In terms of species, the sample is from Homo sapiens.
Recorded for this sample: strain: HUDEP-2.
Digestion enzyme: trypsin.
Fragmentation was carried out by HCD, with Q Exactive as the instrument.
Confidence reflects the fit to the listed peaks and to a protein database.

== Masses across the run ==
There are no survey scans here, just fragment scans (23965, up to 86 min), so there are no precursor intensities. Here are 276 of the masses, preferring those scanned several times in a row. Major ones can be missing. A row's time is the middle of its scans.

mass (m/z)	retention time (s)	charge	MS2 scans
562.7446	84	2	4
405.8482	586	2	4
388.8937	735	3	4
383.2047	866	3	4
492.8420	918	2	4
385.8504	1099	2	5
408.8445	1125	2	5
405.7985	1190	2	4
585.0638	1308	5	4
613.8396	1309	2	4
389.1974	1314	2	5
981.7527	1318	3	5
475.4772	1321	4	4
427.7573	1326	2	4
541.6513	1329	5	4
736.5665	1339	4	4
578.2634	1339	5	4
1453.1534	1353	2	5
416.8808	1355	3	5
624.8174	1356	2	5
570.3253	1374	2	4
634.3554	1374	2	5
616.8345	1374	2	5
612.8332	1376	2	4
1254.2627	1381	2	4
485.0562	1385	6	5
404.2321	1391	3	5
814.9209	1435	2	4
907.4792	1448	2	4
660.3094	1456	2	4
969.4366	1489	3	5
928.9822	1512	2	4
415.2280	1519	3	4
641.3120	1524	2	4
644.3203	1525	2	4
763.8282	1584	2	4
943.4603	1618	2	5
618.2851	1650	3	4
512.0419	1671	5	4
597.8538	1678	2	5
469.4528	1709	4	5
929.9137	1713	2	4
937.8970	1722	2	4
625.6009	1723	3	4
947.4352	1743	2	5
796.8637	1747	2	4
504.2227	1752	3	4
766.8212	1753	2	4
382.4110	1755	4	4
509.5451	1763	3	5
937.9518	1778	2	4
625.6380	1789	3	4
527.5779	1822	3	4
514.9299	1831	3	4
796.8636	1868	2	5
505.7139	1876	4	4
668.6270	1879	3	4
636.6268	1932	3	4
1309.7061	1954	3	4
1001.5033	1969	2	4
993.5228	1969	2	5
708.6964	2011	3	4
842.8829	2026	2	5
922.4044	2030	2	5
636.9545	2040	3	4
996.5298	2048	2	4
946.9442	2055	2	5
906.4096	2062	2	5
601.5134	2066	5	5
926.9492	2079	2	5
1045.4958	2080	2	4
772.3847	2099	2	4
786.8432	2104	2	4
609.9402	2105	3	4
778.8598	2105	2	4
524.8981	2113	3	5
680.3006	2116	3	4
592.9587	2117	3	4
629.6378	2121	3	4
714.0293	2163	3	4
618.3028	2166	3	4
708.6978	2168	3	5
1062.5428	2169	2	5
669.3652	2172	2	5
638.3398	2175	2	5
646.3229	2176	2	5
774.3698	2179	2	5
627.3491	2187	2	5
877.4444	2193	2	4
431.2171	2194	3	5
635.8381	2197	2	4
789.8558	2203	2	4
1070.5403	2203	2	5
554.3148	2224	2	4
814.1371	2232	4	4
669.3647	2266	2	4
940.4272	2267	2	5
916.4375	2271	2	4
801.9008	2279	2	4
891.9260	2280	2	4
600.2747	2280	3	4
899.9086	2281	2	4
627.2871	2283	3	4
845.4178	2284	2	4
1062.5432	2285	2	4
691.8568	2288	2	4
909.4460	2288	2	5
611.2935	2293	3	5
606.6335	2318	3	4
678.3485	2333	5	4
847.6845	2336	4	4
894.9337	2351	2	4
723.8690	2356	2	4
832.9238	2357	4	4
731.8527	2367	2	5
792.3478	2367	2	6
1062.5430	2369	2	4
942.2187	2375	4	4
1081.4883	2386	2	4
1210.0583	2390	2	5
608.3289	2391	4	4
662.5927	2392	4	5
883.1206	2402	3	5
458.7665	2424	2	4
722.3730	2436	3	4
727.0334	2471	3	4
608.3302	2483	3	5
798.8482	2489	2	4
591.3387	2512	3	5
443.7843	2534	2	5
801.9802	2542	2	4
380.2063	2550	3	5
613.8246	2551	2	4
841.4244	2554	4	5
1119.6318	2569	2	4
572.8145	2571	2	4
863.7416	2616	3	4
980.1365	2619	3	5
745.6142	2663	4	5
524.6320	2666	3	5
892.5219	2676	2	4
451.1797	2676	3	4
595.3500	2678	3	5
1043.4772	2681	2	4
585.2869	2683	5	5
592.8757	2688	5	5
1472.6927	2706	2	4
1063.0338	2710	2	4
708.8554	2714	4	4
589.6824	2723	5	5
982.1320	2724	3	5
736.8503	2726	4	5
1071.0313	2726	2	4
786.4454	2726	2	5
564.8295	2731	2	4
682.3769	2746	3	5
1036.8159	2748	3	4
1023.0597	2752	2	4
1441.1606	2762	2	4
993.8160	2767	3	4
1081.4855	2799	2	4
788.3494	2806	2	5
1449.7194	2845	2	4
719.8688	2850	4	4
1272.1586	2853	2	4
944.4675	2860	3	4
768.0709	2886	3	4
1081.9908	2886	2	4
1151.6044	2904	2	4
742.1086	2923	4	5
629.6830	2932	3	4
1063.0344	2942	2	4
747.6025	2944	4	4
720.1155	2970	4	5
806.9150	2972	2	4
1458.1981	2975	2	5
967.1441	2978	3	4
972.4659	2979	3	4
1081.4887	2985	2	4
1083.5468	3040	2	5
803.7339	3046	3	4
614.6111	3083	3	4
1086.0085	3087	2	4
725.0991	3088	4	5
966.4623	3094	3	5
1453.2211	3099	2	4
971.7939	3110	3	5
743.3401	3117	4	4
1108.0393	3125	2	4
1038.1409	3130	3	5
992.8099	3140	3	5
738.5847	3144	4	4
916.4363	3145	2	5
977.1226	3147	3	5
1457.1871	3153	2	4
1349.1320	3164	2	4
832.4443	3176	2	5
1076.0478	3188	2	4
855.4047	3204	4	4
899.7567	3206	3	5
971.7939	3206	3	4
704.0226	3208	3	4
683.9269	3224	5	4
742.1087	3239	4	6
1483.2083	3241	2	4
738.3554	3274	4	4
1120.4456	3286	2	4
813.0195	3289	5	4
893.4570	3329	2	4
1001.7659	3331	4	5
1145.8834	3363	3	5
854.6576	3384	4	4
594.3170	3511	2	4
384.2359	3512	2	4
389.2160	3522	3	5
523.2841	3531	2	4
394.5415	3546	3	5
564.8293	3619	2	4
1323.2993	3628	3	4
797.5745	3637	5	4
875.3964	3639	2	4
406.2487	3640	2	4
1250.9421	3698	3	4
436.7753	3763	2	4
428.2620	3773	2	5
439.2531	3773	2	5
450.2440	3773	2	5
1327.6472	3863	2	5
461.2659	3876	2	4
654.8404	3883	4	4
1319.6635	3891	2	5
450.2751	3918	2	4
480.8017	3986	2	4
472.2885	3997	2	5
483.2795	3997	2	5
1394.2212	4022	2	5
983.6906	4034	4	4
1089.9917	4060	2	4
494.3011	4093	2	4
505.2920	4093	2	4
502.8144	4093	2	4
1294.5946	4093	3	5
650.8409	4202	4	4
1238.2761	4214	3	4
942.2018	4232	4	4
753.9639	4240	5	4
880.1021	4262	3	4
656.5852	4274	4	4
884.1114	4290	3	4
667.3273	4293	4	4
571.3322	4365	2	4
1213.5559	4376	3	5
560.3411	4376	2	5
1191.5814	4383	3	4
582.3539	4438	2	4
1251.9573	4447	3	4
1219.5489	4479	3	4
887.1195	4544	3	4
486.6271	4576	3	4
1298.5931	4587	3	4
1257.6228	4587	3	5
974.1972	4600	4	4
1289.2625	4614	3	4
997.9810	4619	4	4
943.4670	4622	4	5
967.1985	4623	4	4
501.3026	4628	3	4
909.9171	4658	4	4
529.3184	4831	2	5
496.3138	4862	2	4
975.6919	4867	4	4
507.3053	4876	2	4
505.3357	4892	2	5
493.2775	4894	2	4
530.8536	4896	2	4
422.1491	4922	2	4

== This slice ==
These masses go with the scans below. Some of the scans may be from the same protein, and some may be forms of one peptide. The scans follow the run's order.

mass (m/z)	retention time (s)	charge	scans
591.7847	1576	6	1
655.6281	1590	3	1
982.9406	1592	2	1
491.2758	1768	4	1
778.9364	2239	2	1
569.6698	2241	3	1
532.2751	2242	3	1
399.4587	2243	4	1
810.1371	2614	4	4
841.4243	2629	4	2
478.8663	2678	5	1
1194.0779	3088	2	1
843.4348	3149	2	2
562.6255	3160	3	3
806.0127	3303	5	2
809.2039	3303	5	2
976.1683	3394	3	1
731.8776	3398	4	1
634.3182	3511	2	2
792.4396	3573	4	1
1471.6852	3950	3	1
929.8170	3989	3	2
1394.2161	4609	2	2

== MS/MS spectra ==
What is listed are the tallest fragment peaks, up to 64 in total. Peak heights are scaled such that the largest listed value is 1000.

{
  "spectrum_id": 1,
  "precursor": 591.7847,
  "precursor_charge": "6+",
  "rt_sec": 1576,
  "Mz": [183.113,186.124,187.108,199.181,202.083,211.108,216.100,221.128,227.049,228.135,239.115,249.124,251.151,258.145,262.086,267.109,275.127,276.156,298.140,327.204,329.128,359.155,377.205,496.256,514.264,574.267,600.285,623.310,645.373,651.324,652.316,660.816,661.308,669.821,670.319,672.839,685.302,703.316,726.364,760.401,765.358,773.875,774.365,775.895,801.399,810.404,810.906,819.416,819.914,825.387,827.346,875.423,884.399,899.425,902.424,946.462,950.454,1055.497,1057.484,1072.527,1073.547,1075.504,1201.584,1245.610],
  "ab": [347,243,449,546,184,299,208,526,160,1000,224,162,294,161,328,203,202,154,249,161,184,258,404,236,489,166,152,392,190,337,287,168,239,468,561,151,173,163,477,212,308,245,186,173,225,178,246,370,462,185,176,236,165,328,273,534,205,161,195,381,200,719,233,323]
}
Peak annotations: 276.16 y2 +EK; 377.21 y3 +T; 514.26 y4 +H; 651.32 y5 +H; 765.36 y6 +N; 902.42 y7 +H; 1072.53 y9 +GL; 1201.58 y10 +E; 669.82 y11²⁺ +H; 726.36 y12²⁺ +L; 775.90 y13²⁺ +V; 819.42 y14²⁺ +S; 899.43 y15²⁺ +C[Carbamidomethyl]; 228.14 b2 +LN; 327.20 b3 +V; 825.39 b21³⁺; 258.15 y2-H2O; 496.26 y4-H2O; 249.12 y4-NH3²⁺; 1055.50 y9-NH3; 660.82 y11-H2O²⁺; 661.31 y11-NH3²⁺; 810.40 y14-H2O²⁺; 810.91 y14-NH3²⁺; 211.11 b2-NH3; 187.11 internal SV; 202.08 internal SN; 216.10 internal NT; 239.12 internal HT; 251.15 internal LH; 262.09 internal TC[Carbamidomethyl]; 267.11 internal HE; 275.13 internal HH; 574.27 internal K[Carboxymethyl]SNW; 670.32 y11²⁺ 13C; 819.91 y14²⁺ 13C
Peptide call: LNVQK[Carboxymethyl]SNWEAGNTFTC[Carbamidomethyl]SVLHEGLHNHHTEK (0.60)

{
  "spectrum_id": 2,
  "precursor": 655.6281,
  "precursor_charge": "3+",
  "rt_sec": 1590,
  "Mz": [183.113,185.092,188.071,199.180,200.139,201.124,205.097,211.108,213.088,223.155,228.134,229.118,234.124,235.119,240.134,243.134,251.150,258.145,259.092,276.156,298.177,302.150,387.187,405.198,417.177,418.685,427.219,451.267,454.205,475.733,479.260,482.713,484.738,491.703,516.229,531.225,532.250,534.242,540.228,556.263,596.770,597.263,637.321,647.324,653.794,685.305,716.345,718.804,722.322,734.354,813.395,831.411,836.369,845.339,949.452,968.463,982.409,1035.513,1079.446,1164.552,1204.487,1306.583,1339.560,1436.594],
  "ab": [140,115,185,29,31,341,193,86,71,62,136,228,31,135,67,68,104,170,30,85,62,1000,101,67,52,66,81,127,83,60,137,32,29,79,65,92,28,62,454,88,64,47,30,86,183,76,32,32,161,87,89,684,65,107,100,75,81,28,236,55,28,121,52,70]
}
Peak annotations: 205.10 y1 +W; 302.15 y2 +P; 417.18 y3 +D; 228.13 b2 +LN; 949.45 b8; 532.25 b10²⁺ +GG; 1306.58 b13 +AGD; 653.79 b13²⁺; 211.11 b2-NH3; 200.14 a2; 722.32 internal PHRESD
Peptide call: LNPHRESDGGAGDLEDPW (0.90)
Source protein: Isoform Beta-2 of Protein phosphatase 1B (PPM1B, O75688-2)
Probably co-isolated: DLLHPSLEEEK, charge 2, m/z 655.34; its peaks: 229.12 b2; 276.16 y2; 405.20 y3; 479.26 b4; 534.24 y4; 647.32 y5; 734.35 y6; 831.41 y7

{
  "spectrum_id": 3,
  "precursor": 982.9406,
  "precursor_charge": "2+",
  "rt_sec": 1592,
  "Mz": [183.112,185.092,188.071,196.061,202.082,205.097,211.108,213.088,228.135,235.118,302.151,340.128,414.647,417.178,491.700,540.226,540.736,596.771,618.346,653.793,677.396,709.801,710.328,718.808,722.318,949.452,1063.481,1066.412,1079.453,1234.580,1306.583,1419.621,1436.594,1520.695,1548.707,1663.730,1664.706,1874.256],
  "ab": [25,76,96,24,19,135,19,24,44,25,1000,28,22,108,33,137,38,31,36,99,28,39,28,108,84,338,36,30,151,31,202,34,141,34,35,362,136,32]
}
The same neutral mass as scan 2, in a different charge state and at about the same time. The peaks in common include that scan's b2, b8, b13, b13²⁺, y1, y2 and y3.
Peak annotations: 205.10 y1 +W; 302.15 y2 +P; 417.18 y3 +D; 228.14 b2 +LN; 618.35 b5 +PHR; 949.45 b8 +ESD; 1063.48 b10 +GG; 1306.58 b13 +AGD; 653.79 b13²⁺; 710.33 b14²⁺ +L; 1548.71 b15 +E; 1663.73 b16 +D; 211.11 b2-NH3; 185.09 internal DP-CO; 213.09 internal DP; 235.12 internal PH; 722.32 internal PHRESD
Peptide call: LNPHRESDGGAGDLEDPW (0.99)
Source protein: Isoform Beta-2 of Protein phosphatase 1B (PPM1B, O75688-2)

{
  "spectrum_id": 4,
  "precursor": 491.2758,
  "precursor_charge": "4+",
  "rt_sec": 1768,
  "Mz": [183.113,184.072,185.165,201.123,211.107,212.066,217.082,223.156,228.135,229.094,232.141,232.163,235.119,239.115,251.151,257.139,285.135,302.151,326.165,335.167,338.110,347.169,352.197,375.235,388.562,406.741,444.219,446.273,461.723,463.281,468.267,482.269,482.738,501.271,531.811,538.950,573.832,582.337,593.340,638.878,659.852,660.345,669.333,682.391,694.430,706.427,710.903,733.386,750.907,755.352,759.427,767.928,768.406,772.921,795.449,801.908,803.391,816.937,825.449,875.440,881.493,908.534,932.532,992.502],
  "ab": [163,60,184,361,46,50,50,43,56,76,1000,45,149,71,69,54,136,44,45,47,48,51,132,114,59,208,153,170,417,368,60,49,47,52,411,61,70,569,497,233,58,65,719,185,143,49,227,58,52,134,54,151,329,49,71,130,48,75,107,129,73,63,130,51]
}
Peak annotations: 232.14 y2 +GR; 347.17 y3 +N[Deamidated]; 444.22 y4 +P; 406.74 y7²⁺ +VIR; 463.28 y8²⁺ +L; 531.81 y9²⁺ +H; 582.34 y10²⁺ +T; 388.56 y10³⁺; 638.88 y11²⁺ +I; 682.39 y12²⁺ +S; 710.90 y13²⁺ +G; 767.93 y14²⁺ +N; 881.49 y16²⁺ +LN; 201.12 b2 +LS; 795.45 y7-NH3; 908.53 y8-NH3; 183.11 b2-H2O; 223.16 internal HL-CO; 228.14 internal LN; 229.09 internal NN; 239.12 internal TH; 251.15 internal HL; 352.20 internal ITH; 482.27 internal IRPN[Deamidated]
Peptide call: LSLNNGSITHLVIRPN[Deamidated]GR (0.99)
Source protein: Serine/threonine-protein phosphatase PGAM5, mitochondrial (PGAM5, Q96HS1)

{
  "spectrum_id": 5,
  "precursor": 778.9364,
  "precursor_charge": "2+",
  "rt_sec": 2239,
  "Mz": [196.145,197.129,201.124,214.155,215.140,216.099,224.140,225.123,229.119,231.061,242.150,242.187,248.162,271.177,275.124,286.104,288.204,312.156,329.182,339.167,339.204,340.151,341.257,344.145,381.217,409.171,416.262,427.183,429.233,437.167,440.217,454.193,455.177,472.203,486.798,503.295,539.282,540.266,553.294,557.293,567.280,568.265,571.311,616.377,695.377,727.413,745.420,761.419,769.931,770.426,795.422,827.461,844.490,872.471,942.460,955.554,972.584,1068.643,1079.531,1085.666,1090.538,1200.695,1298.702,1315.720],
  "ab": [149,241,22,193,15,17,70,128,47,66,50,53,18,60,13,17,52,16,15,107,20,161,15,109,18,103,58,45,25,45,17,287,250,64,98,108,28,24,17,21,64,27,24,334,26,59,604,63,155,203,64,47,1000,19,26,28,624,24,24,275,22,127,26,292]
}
Peak annotations: 288.20 y2 +LR; 416.26 y3 +Q; 503.30 y4 +S; 616.38 y5 +L; 745.42 y6 +E; 844.49 y7 +V; 972.58 y8 +K; 486.80 y8²⁺; 1085.67 y9 +L; 1200.70 y10 +D; 1315.72 y11 +D; 242.15 b2 +QL; 472.20 b4 +DD; 571.31 b10²⁺; 271.18 y2-NH3; 727.41 y6-H2O; 827.46 y7-NH3; 955.55 y8-NH3; 1068.64 y9-NH3; 1298.70 y11-NH3; 224.14 b2-H2O; 225.12 b2-NH3; 339.17 b3-H2O; 340.15 b3-NH3; 454.19 b4-H2O; 455.18 b4-NH3; 567.28 b5-H2O; 568.27 b5-NH3; 695.38 b6-H2O; 795.42 b7-NH3; 214.16 a2; 329.18 a3; 769.93 precursor-H2O²⁺; 770.43 precursor-NH3²⁺; 201.12 internal LS; 216.10 internal SQ; 229.12 internal LD; 231.06 internal DD; 242.19 internal LK; 341.26 internal LKV; 344.15 internal LDD; 429.23 internal VELS
Peptide call: QLDDLKVELSQLR (0.99)
Source protein: Large ribosomal subunit protein uL29 (RPL35, P42766)

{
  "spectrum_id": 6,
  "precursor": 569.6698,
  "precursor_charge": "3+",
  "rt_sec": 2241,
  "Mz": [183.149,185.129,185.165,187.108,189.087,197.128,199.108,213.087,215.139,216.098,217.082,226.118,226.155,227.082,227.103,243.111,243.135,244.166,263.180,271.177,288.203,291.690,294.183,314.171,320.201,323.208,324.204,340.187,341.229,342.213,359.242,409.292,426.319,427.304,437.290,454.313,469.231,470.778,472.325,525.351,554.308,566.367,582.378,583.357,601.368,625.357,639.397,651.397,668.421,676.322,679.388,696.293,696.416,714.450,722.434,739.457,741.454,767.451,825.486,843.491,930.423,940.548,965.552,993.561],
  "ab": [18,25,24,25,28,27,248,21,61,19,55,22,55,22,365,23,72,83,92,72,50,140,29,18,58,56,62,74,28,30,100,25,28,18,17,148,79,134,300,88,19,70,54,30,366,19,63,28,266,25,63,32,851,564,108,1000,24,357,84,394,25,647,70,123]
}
Peak annotations: 288.20 y2 +LR; 359.24 y3 +A; 472.33 y4 +L; 601.37 y5 +E; 714.45 y6 +I; 843.49 y7 +E; 940.55 y8 +P; 470.78 y8²⁺; 341.23 b3 +RAL; 454.31 b4 +I; 525.35 b5 +A; 263.18 b5²⁺; 582.38 b6 +G; 291.69 b6²⁺; 639.40 b7 +G; 320.20 b7²⁺; 696.42 b8 +G; 767.45 b9 +A; 993.56 b11 +PE; 271.18 y2-NH3; 342.21 y3-NH3; 583.36 y5-H2O; 825.49 y7-H2O; 554.31 y11-H2O²⁺; 324.20 b3-NH3; 437.29 b4-NH3; 679.39 b8-NH3; 426.32 a4; 668.42 a8; 739.46 a9; 965.55 a11; 185.13 internal AL; 199.11 internal PE-CO; 215.14 internal EI-CO; 226.12 internal GAP; 227.10 internal PE; 243.11 internal AGGG; 243.14 internal EI; 314.17 internal ELA; 340.19 internal PEI; 469.23 internal PEIE
Peptide call: RALIAGGGAPEIELALR (0.99)
Source protein: T-complex protein 1 subunit delta (CCT4, P50991)

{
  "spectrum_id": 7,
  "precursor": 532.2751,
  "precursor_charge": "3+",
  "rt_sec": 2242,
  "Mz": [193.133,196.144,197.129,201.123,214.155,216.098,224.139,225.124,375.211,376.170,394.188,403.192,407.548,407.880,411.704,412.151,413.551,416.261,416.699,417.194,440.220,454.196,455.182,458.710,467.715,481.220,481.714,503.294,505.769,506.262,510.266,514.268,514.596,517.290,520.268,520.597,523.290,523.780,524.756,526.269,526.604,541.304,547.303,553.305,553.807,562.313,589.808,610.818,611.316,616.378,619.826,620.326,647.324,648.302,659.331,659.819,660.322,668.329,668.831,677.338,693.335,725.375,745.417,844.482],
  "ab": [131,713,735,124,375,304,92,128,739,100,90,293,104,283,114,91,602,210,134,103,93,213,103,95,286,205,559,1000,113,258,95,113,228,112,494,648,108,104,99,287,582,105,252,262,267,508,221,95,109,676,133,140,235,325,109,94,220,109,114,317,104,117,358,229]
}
Peak annotations: nothing assigned
Peptide call: unidentified

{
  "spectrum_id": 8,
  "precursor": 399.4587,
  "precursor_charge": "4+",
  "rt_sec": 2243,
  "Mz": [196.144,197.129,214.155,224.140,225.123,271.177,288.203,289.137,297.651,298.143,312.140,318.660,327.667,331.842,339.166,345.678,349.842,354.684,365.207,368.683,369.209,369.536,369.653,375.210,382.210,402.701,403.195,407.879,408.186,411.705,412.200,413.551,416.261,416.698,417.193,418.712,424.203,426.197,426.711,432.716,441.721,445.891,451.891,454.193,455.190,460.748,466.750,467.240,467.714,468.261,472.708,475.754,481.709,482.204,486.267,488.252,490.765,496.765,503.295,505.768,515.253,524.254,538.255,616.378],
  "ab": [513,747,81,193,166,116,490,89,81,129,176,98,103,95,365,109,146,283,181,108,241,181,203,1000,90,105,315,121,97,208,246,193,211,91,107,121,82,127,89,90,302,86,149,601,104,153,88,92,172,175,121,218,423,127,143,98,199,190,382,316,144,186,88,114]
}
Against scan 5, the neutral mass is about 37.95 Da heavier. The peaks in common include that scan's y2, y3, y4 and y5. Shifted by that mass, divided by the ion's charge: scan 5's y8²⁺ to 505.77.
Peak annotations: 288.20 y2 +LR; 416.26 y3 +Q; 503.30 y4 +S; 616.38 y5 +L; 441.72 y7²⁺ +VE[Cation:Ca]; 505.77 y8²⁺ +K; 375.21 y9³⁺ +L; 413.55 y10³⁺ +D; 451.89 y11³⁺ +D; 271.18 y2-NH3; 486.27 y4-NH3; 432.72 y7-H2O²⁺; 496.77 y8-H2O²⁺; 224.14 b2-H2O; 225.12 b2-NH3; 339.17 b3-H2O; 454.19 b4-H2O; 481.71 b8-NH3²⁺; 538.26 b9-NH3²⁺; 214.16 a2
Peptide call: QLDDLKVELSQLR with a calcium ion in place of two protons (+37.947 Da) (unlocalised) (0.90)
Source protein: Large ribosomal subunit protein uL29 (RPL35, P42766)

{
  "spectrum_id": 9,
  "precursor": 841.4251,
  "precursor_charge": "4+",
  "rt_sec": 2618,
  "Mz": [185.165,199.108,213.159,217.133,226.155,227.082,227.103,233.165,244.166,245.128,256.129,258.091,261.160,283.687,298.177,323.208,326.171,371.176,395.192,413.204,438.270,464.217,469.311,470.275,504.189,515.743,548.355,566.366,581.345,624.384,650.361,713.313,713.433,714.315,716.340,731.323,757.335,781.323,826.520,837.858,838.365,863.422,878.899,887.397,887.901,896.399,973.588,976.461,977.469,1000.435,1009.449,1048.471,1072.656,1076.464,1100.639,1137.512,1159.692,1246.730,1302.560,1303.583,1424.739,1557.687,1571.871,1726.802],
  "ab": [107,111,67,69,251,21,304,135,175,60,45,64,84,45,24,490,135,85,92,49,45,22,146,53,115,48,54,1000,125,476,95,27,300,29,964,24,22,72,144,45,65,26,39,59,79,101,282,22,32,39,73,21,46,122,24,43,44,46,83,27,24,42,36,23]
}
Peak annotations: 244.17 y2 +PK; 469.31 y4 +PK; 566.37 y5 +P; 283.69 y5²⁺; 713.43 y6 +F; 826.52 y7 +I; 973.59 y8 +F; 1072.66 y9 +V; 1159.69 y10 +S; 258.09 b2 +C[Carbamidomethyl]P; 226.16 y2-H2O; 323.21 internal PPK; 326.17 internal VPE; 470.28 internal FPPK
Peptide call: C[Carbamidomethyl]PTC[Carbamidomethyl]PTC[Carbamidomethyl]HK[Acetyl]C[Carbamidomethyl]PVPELLGGPSVFIFPPKPK (0.85)

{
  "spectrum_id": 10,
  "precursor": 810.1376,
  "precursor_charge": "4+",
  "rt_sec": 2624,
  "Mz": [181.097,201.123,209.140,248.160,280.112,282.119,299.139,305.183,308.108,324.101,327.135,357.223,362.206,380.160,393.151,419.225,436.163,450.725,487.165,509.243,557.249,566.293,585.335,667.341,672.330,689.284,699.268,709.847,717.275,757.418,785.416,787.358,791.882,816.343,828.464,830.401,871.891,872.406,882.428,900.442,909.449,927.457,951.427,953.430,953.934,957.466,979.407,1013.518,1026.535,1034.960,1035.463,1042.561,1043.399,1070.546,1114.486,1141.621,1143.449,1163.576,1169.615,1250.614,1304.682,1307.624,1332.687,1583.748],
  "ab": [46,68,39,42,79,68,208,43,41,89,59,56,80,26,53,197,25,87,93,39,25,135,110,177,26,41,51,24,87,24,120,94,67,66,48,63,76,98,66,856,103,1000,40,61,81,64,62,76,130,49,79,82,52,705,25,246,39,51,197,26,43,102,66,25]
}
Peak annotations: 248.16 y2 +TK; 305.18 y3 +G; 362.21 y4 +G; 419.23 y5 +G; 566.29 y6 +F; 667.34 y7 +T; 830.40 y8 +Y; 927.46 y9 +P; 201.12 b2 +IS; 357.22 b3 +R; 585.34 b5 +VE; 785.42 b7 +AE; 900.44 b8 +D; 450.73 b8²⁺; 909.45 y9-H2O; 882.43 b8-H2O; 757.42 a7; 299.14 internal YY-CO; 324.10 internal YC[Carbamidomethyl]; 327.14 internal YY; 487.17 internal YYC[Carbamidomethyl]; 509.24 internal PYTF
Peptide call: ISRVEAEDVGVYYC[Carbamidomethyl]AN[Deamidated]LQELPYTFGGGTK (0.60) or ISRVEAEDVGVYYC[Carbamidomethyl]ANLQ[Deamidated]ELPYTFGGGTK (0.15) or ISRVEAEDVGVYYC[Carbamidomethyl]ANLQELPYTFGGGTK via the M+1 peak (0.10)
The 1 Da shift has two readings: isotope or deamidation.

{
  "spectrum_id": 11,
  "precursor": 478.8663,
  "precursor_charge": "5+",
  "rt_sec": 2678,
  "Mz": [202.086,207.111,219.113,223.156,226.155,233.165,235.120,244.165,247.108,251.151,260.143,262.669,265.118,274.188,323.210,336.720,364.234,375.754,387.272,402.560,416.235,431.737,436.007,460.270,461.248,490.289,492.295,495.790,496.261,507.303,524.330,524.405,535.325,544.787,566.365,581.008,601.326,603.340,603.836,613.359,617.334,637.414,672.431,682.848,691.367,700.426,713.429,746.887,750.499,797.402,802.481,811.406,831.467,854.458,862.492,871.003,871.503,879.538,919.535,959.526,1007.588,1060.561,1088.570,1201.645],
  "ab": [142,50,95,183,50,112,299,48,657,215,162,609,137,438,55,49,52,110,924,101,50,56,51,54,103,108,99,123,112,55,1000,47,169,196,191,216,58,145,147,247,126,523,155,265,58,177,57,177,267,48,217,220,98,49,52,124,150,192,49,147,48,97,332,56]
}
Peak annotations: 274.19 y2 +VR; 387.27 y3 +I; 524.33 y4 +H; 262.67 y4²⁺; 637.41 y5 +L; 750.50 y6 +L; 375.75 y6²⁺; 879.54 y7 +E; 802.48 y13²⁺; 535.33 y13³⁺; 871.00 y14²⁺ +H; 581.01 y14³⁺; 919.54 y15²⁺ +P; 613.36 y15³⁺; 507.30 y4-NH3; 495.79 y8-NH3²⁺; 862.49 y14-NH3²⁺; 617.33 b10-H2O²⁺; 682.85 b11-H2O²⁺; 746.89 b12-H2O²⁺; 811.41 b13-H2O²⁺; 265.12 a2; 223.16 internal LH-CO; 226.16 internal KP; 235.12 internal PH; 251.15 internal LH; 260.14 internal MK; 364.23 internal LLH; 490.29 internal PHVR; 700.43 internal PHVRPI; 871.50 y14²⁺ 13C
Peptide call: EYMKPHVRPIMQELLHIVR via the M+1 peak (0.99)
Source protein: Importin-8 (IPO8, O15397)

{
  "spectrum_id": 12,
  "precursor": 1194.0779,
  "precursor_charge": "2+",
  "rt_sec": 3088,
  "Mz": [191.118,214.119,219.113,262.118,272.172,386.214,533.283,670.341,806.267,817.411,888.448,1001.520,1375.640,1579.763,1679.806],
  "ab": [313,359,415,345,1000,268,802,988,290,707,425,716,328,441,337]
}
Peak annotations: 272.17 y2 +PR; 386.21 y3 +N; 533.28 y4 +F; 670.34 y5 +H; 817.41 y6 +F; 888.45 y7 +A; 1001.52 y8 +I; 1679.81 y15; 219.11 b2 +FA; 191.12 a2; 214.12 internal VN; 262.12 internal NF
Peptide call: FAVNFQTGFSGNDIAFHFNPR via the M+1 peak (0.85)
Source protein: Galectin-9 (LGALS9, O00182)

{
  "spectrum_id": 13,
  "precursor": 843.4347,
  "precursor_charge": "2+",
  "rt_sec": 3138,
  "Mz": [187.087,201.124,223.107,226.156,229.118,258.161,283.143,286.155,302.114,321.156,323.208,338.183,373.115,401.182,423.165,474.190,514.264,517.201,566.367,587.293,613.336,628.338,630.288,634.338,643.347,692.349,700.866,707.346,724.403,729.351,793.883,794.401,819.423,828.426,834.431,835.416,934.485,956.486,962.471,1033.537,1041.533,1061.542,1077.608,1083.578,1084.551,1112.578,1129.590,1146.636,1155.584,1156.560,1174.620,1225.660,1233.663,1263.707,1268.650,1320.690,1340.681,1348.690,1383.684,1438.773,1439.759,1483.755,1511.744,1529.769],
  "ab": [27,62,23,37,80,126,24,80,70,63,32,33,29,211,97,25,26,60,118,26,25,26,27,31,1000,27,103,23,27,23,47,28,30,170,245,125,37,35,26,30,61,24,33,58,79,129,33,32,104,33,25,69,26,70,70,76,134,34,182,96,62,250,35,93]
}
Peak annotations: 338.18 y2 +YR; 724.40 y6; 1263.71 y11; 700.87 y12²⁺ +D[Cation:Na]; 286.16 b2 +VW; 423.17 b3 +D[Cation:Na]; 962.47 b8; 1061.54 b9 +V; 1174.62 b10 +L; 1348.69 b12 +SS; 1511.74 b13 +Y; 321.16 y2-NH3; 1383.68 y12-NH3; 692.35 y12-NH3²⁺; 258.16 a2; 1146.64 a10; 1320.69 a12; 1483.76 a13; 834.43 precursor-H2O²⁺
Peptide call: VWDLAQQVVLSSYR and a sodium ion in place of a proton (+21.982 Da), position not fixed by the fragments (0.90)
Source protein: Methylosome protein WDR77 (WDR77, Q9BQA1)

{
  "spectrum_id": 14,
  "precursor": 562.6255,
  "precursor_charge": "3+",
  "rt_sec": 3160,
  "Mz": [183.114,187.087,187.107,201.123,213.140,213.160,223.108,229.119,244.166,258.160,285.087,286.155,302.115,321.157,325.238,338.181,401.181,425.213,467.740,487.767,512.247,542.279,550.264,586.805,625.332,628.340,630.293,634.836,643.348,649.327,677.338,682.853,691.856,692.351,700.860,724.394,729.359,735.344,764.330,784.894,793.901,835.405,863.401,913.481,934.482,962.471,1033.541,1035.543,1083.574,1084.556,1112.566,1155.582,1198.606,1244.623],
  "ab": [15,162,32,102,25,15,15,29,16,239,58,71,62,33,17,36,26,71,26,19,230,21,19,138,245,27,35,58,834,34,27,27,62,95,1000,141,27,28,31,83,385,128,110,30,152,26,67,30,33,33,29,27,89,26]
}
The same neutral mass and time as scan 13, whose b2, b8, y2, y6 and y12²⁺ recur. So this is probably the same peptide, though this scan can't settle it alone.
Peak annotations: nothing assigned
Peptide call: unknown

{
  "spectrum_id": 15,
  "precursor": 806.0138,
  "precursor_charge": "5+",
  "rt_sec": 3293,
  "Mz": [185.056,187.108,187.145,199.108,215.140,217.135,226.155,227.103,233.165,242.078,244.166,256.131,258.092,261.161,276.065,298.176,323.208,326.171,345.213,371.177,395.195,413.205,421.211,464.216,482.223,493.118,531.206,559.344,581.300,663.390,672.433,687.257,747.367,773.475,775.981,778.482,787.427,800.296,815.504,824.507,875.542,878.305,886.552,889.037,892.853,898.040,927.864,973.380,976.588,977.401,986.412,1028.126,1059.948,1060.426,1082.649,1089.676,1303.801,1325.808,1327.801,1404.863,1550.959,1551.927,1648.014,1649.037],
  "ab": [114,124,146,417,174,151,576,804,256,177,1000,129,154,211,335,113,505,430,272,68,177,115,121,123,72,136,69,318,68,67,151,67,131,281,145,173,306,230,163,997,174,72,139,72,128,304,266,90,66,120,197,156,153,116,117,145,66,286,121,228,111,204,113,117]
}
Peak annotations: 244.17 y2 +PK; 345.21 y3 +T; 559.34 y5 +TL; 672.43 y6 +I; 773.48 y7 +T; 886.55 y8 +L; 1325.81 y12; 1550.96 y14 +PK; 775.98 y14²⁺; 1648.01 y15 +P; 824.51 y15²⁺; 898.04 y16²⁺ +F; 1028.13 y18²⁺ +FI; 276.07 b2 +DC[Carbamidomethyl]; 493.12 b4 +GC[Carbamidomethyl]; 878.31 b7 +KPC[Carbamidomethyl]; 800.30 b13²⁺; 986.41 b17²⁺; 1059.95 b18²⁺ +F; 226.16 y2-H2O; 1082.65 y10-H2O; 815.50 y15-H2O²⁺; 889.04 y16-H2O²⁺; 973.38 b8-H2O; 927.86 b16-H2O²⁺; 977.40 b17-H2O²⁺; 187.11 internal VS; 187.15 internal LT-CO; 199.11 internal TP; 215.14 internal LT; 233.17 internal FI-CO; 258.09 internal PC[Carbamidomethyl]; 261.16 internal FI; 298.18 internal TVP; 323.21 internal PPK; 371.18 internal PC[Carbamidomethyl]I; 421.21 internal SSVF; 531.21 internal PC[Carbamidomethyl]IC[Carbamidomethyl]
Peptide call: DC[Carbamidomethyl]GC[Carbamidomethyl]KPC[Carbamidomethyl]IC[Carbamidomethyl]TVPEVSSVFIFPPKPKDVLTITLTPK with a sodium ion in place of a proton (+21.982 Da) (unlocalised) (0.40)

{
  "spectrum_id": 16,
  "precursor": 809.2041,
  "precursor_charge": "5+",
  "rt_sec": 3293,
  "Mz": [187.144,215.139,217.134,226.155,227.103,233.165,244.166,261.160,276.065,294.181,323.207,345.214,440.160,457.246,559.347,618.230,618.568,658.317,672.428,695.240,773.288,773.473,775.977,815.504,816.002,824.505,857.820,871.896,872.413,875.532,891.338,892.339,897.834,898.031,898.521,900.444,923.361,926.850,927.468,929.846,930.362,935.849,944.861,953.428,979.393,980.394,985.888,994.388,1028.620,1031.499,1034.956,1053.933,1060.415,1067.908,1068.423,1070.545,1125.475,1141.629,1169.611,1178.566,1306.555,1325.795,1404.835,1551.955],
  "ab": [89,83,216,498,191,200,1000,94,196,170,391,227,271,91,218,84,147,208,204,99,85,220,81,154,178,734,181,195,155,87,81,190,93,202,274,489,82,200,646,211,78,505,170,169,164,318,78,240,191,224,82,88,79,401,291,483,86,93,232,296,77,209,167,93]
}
Peak annotations: 244.17 y2 +PK; 345.21 y3 +T; 559.35 y5 +TL; 672.43 y6 +I; 773.47 y7 +T; 1325.80 y12; 775.98 y14²⁺ +PK; 824.51 y15²⁺ +P; 898.03 y16²⁺ +F; 897.83 y24³⁺; 276.07 b2 +DC[Carbamidomethyl]; 857.82 b14²⁺; 944.86 b16²⁺ +SS; 994.39 b17²⁺ +V; 1067.91 b18²⁺ +F; 226.16 y2-H2O; 815.50 y15-H2O²⁺; 816.00 y15-NH3²⁺; 618.23 b10-NH3²⁺; 892.34 b15-H2O²⁺; 935.85 b16-H2O²⁺; 985.89 b17-NH3²⁺; 323.21 internal PPK
Peptide call: DC[Carbamidomethyl]GC[Carbamidomethyl]KPC[Carbamidomethyl]IC[Carbamidomethyl]TVPEVSSVFIFPPKPKDVLTITLTPK with a calcium ion in place of two protons (+37.947 Da); the site is not settled (0.40)

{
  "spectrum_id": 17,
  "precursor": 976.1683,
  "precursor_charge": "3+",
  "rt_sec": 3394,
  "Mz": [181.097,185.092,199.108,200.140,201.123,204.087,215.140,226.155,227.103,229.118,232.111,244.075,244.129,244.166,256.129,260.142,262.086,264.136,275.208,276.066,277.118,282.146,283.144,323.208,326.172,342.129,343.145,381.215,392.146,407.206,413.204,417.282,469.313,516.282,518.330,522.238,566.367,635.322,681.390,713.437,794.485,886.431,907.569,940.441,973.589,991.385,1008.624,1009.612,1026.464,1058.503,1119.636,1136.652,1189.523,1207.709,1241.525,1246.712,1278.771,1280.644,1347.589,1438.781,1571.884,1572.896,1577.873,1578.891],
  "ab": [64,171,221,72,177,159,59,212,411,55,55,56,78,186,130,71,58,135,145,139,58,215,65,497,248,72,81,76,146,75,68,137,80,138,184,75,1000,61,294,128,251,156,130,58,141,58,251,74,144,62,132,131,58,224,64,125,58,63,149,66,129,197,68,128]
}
Peak annotations: 275.21 y2 +KK; 417.28 y4 +AA; 518.33 y5 +T; 681.39 y6 +Y; 794.49 y7 +L; 907.57 y8 +L; 1008.62 y9 +T; 1136.65 y10 +Q; 1207.71 y11 +A; 1577.87 y15; 260.14 b2 +MK; 407.21 b3 +F; 522.24 b4 +D; 635.32 b5 +I; 1026.46 b8 +FED; 1189.52 b9 +Y; 1347.59 b11 +AS; 1119.64 y10-NH3; 244.13 internal TAA; 256.13 internal ASP; 392.15 internal FED
Peptide call: MKFDIFEDYASPTTAAQTLLYTAAKK via the M+2 peak (0.99)
Source protein: Importin-8 (IPO8, O15397)

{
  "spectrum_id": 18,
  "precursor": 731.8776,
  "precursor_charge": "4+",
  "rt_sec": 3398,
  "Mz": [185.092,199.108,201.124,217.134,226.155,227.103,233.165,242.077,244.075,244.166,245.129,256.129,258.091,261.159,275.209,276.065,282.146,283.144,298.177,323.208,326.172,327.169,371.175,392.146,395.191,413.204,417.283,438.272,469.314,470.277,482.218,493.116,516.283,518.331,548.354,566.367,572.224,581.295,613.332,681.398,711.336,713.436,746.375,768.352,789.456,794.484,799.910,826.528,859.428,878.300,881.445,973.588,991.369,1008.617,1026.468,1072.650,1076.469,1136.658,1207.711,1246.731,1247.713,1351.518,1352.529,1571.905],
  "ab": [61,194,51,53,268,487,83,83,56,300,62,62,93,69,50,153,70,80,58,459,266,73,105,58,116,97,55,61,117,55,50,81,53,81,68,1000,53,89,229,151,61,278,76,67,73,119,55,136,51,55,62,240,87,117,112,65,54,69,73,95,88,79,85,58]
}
Peak annotations: 275.21 y2 +KK; 417.28 y4 +AA; 518.33 y5 +T; 681.40 y6 +Y; 794.48 y7 +L; 1008.62 y9 +TL; 1207.71 y11 +AQ; 789.46 y15²⁺; 1026.47 b8
Peptide call: MKFDIFEDYASPTTAAQTLLYTAAKK (0.90)
Source protein: Importin-8 (IPO8, O15397)
Probably co-isolated: DC[Carbamidomethyl]GC[Carbamidomethyl]KPC[Carbamidomethyl]IC[Carbamidomethyl]TVPEVSSVFIFPPKPK, charge 4, m/z 731.36; its peaks: 244.17 y2; 276.07 b2; 469.31 y4; 493.12 b4; 566.37 y5; 713.44 y6; 826.53 y7; 878.30 b7; 973.59 y8; 1246.73 y11

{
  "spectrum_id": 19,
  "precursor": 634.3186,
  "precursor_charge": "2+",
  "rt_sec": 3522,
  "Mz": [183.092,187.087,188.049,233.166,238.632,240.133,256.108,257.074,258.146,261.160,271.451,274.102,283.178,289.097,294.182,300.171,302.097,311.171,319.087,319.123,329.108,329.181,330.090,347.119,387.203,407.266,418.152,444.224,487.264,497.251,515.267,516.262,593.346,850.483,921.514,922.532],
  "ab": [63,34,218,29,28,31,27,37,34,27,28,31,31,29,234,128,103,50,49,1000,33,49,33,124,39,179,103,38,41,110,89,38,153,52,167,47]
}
Peak annotations: 294.18 y2 +FK; 407.27 y3 +L; 593.35 y4 +W; 850.48 y7 +GSL; 921.51 y8 +A; 347.12 b2 +C[Carbamidomethyl]W; 418.15 b3 +A; 329.11 b2-H2O; 319.12 a2; 233.17 internal LF-CO; 240.13 internal GSL-H2O; 258.15 internal GSL; 261.16 internal LF; 300.17 internal LW; 329.18 internal AGSL; 387.20 internal SLW; 444.22 internal GSLW
Peptide call: C[Carbamidomethyl]WAGSLWLFK (0.99)
Source protein: Methylosome protein WDR77 (WDR77, Q9BQA1)

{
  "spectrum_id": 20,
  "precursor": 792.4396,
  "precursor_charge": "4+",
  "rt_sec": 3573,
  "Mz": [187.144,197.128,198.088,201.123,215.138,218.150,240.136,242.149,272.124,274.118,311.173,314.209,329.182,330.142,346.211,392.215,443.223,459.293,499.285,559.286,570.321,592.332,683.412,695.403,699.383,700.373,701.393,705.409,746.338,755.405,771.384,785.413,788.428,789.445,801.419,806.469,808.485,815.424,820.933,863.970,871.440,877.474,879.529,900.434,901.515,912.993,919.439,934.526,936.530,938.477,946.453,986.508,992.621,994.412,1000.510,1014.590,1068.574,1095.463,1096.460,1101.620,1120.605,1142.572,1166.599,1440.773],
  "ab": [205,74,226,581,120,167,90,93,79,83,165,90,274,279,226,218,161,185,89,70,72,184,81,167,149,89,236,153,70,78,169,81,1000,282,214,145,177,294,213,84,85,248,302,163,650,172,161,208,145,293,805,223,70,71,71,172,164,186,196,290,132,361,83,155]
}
Peak annotations: 218.15 y2 +AK; 346.21 y3 +Q; 459.29 y4 +I; 701.39 y6 +NQ; 788.43 y7 +S; 901.52 y8 +I; 1014.59 y9 +L; 1101.62 y10 +S; 201.12 b2 +SL; 314.21 b3 +I; 815.42 b7; 946.45 b8 +M; 1142.57 b10 +PV; 785.41 b14²⁺; 820.93 b15²⁺ +A; 877.47 b16²⁺ +L; 912.99 b17²⁺ +A; 329.18 y3-NH3; 570.32 y5-NH3; 499.29 y9-NH3²⁺; 1068.57 b20-NH3²⁺; 197.13 internal PV; 242.15 internal LQ; 272.12 internal EAA; 330.14 internal SNQ; 443.22 internal ISNQ
Peptide call: SLIEDKEMPVKVEAALALQSLISNQIQAK (0.99)
Source protein: Importin-8 (IPO8, O15397)

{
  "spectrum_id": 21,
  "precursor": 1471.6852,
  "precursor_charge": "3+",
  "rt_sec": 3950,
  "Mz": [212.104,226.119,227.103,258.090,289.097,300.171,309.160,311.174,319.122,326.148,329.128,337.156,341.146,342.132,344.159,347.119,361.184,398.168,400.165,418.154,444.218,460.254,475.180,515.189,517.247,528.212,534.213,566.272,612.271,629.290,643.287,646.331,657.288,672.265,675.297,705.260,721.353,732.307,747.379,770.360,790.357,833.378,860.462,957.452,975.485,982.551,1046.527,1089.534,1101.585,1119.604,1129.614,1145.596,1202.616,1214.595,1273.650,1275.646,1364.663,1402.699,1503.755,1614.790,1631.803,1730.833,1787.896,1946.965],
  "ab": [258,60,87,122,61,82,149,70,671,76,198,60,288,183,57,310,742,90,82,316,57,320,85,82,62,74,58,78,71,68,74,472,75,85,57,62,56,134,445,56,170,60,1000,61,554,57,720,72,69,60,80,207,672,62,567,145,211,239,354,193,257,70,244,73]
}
Peak annotations: 361.18 y3 +GER; 460.25 y4 +V; 646.33 y5 +W; 747.38 y6 +T; 860.46 y7 +L; 975.49 y8 +D; 1046.53 y9 +A; 1145.60 y10 +V; 1202.62 y11 +G; 1273.65 y12 +A; 1402.70 y13 +E; 1503.76 y14 +T; 1631.80 y15 +Q; 1787.90 y17 +GV; 347.12 b2 +C[Carbamidomethyl]W; 418.15 b3 +A; 475.18 b4 +G; 675.30 b6 +SL; 344.16 y3-NH3; 1614.79 y15-NH3; 657.29 b6-H2O; 319.12 a2; 212.10 internal PN; 258.09 internal PC[Carbamidomethyl]; 300.17 internal LW; 329.13 internal PC[Carbamidomethyl]A; 341.15 internal PNE; 398.17 internal PNEG; 400.17 internal PC[Carbamidomethyl]AA
Peptide call: C[Carbamidomethyl]WAGSLWLFKDPC[Carbamidomethyl]AAPNEGFC[Carbamidomethyl]SAGVQTEAGVADLTWVGER (0.90)
Source protein: Methylosome protein WDR77 (WDR77, Q9BQA1)

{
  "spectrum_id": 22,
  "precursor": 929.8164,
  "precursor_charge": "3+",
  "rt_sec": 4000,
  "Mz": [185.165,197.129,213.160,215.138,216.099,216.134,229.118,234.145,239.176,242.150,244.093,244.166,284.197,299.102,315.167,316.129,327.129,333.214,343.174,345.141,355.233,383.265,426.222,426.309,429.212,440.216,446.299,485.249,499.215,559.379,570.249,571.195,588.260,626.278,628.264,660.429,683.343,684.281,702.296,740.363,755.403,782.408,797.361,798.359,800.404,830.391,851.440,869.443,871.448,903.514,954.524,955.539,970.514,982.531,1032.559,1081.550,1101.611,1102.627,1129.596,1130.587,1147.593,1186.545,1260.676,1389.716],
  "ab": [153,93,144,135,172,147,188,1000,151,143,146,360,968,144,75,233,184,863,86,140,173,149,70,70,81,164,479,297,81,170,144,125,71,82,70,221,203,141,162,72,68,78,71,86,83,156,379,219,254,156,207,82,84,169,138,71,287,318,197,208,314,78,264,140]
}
Peak annotations: 234.15 y2 +SK; 333.21 y3 +V; 446.30 y4 +I; 559.38 y5 +L; 660.43 y6 +T; 903.51 y8 +NE; 1032.56 y9 +E; 1147.59 y10 +D; 1260.68 y11 +L; 1389.72 y12 +E; 284.20 b3 +GIL; 383.27 b4 +V; 800.40 b9; 871.45 b10 +A; 970.51 b11 +V; 216.13 y2-H2O; 215.14 y4-NH3²⁺; 782.41 b9-H2O; 1081.55 b12-H2O; 185.17 internal LV-CO; 213.16 internal LV; 216.10 internal SGA; 229.12 internal VE; 244.09 internal EN; 315.17 internal SGAV; 316.13 internal WE; 327.13 internal NET-H2O; 345.14 internal NET; 429.21 internal ELW
Peptide call: GILVASDSGAVELWELDENETLIVSK (0.99)
Source protein: Methylosome protein WDR77 (WDR77, Q9BQA1)

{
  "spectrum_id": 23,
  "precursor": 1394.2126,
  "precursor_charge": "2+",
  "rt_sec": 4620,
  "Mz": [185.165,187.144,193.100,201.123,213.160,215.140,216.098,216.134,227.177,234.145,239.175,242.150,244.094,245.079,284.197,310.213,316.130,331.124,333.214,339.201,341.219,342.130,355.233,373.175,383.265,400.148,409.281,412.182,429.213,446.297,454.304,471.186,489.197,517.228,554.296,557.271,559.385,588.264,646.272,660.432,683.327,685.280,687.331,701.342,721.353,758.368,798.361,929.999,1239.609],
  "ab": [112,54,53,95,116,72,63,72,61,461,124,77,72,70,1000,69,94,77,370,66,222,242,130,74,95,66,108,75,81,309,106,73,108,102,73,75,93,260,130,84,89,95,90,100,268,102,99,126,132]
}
Same neutral mass as scan 22, in a different charge state, but 10 min later. The peaks in common include that scan's b3, b4, y2, y3, y4, y5 and y6.
Peak annotations: 234.15 y2 +SK; 333.21 y3 +V; 446.30 y4 +I; 559.39 y5 +L; 660.43 y6 +T; 284.20 b3 +GIL; 383.27 b4 +V; 454.30 b5 +A; 216.13 y2-H2O; 216.10 internal SGA; 331.12 internal DSGA; 373.18 internal VASD; 429.21 internal ELW
Peptide call: GILVASDSGAVELWELDENETLIVSK (0.90)
Source protein: Methylosome protein WDR77 (WDR77, Q9BQA1)

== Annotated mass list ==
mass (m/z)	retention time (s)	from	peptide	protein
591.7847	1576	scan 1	LNVQK[Carboxymethyl]SNWEAGNTFTC[Carbamidomethyl]SVLHEGLHNHHTEK (uncertain)	-
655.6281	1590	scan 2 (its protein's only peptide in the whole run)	LNPHRESDGGAGDLEDPW	PPM1B (rests on one peptide)
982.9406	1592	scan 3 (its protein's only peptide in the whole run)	LNPHRESDGGAGDLEDPW	PPM1B (rests on one peptide)
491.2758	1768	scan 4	LSLNNGSITHLVIRPN[Deamidated]GR	PGAM5
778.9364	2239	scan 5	QLDDLKVELSQLR	RPL35
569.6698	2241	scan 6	RALIAGGGAPEIELALR	CCT4
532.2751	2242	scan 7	no label	-
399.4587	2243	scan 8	QLDDLKVELSQLR + a calcium ion in place of two protons (+37.947 Da) (site open)	RPL35
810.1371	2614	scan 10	ISRVEAEDVGVYYC[Carbamidomethyl]AN[Deamidated]LQELPYTFGGGTK (uncertain)	-
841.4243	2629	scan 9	C[Carbamidomethyl]PTC[Carbamidomethyl]PTC[Carbamidomethyl]HK[Acetyl]C[Carbamidomethyl]PVPELLGGPSVFIFPPKPK	-
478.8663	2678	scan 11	EYMKPHVRPIMQELLHIVR via the M+1 peak	IPO8
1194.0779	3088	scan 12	FAVNFQTGFSGNDIAFHFNPR via the M+1 peak	LGALS9
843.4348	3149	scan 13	VWDLAQQVVLSSYR, carrying a sodium ion in place of a proton (+21.982 Da) at an undetermined site	WDR77
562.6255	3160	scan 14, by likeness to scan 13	VWDLAQQVVLSSYR with a sodium ion in place of a proton (+21.982 Da) (unlocalised)	WDR77
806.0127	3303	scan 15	DC[Carbamidomethyl]GC[Carbamidomethyl]KPC[Carbamidomethyl]IC[Carbamidomethyl]TVPEVSSVFIFPPKPKDVLTITLTPK plus a sodium ion in place of a proton (+21.982 Da), site not determined (only a guess)	-
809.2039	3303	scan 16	DC[Carbamidomethyl]GC[Carbamidomethyl]KPC[Carbamidomethyl]IC[Carbamidomethyl]TVPEVSSVFIFPPKPKDVLTITLTPK with a calcium ion in place of two protons (+37.947 Da) (unlocalised) (only a guess)	-
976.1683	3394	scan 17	MKFDIFEDYASPTTAAQTLLYTAAKK via the M+2 peak	IPO8
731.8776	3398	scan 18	MKFDIFEDYASPTTAAQTLLYTAAKK	IPO8
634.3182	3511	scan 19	C[Carbamidomethyl]WAGSLWLFK	WDR77
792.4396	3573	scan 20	SLIEDKEMPVKVEAALALQSLISNQIQAK	IPO8
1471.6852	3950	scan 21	C[Carbamidomethyl]WAGSLWLFKDPC[Carbamidomethyl]AAPNEGFC[Carbamidomethyl]SAGVQTEAGVADLTWVGER	WDR77
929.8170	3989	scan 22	GILVASDSGAVELWELDENETLIVSK	WDR77
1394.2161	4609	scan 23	GILVASDSGAVELWELDENETLIVSK	WDR77

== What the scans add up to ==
- Scans 11, 17, 18 and 20: 3 peptides of Importin-8 (IPO8, O15397). These scans cover residues 379-404 and 505-552 of its 1037 residues.
- Scans 13, 19, 21, 22 and 23: 4 peptides of Methylosome protein WDR77 (WDR77, Q9BQA1). These scans cover residues 53-118 and 151-164 of its 342 residues.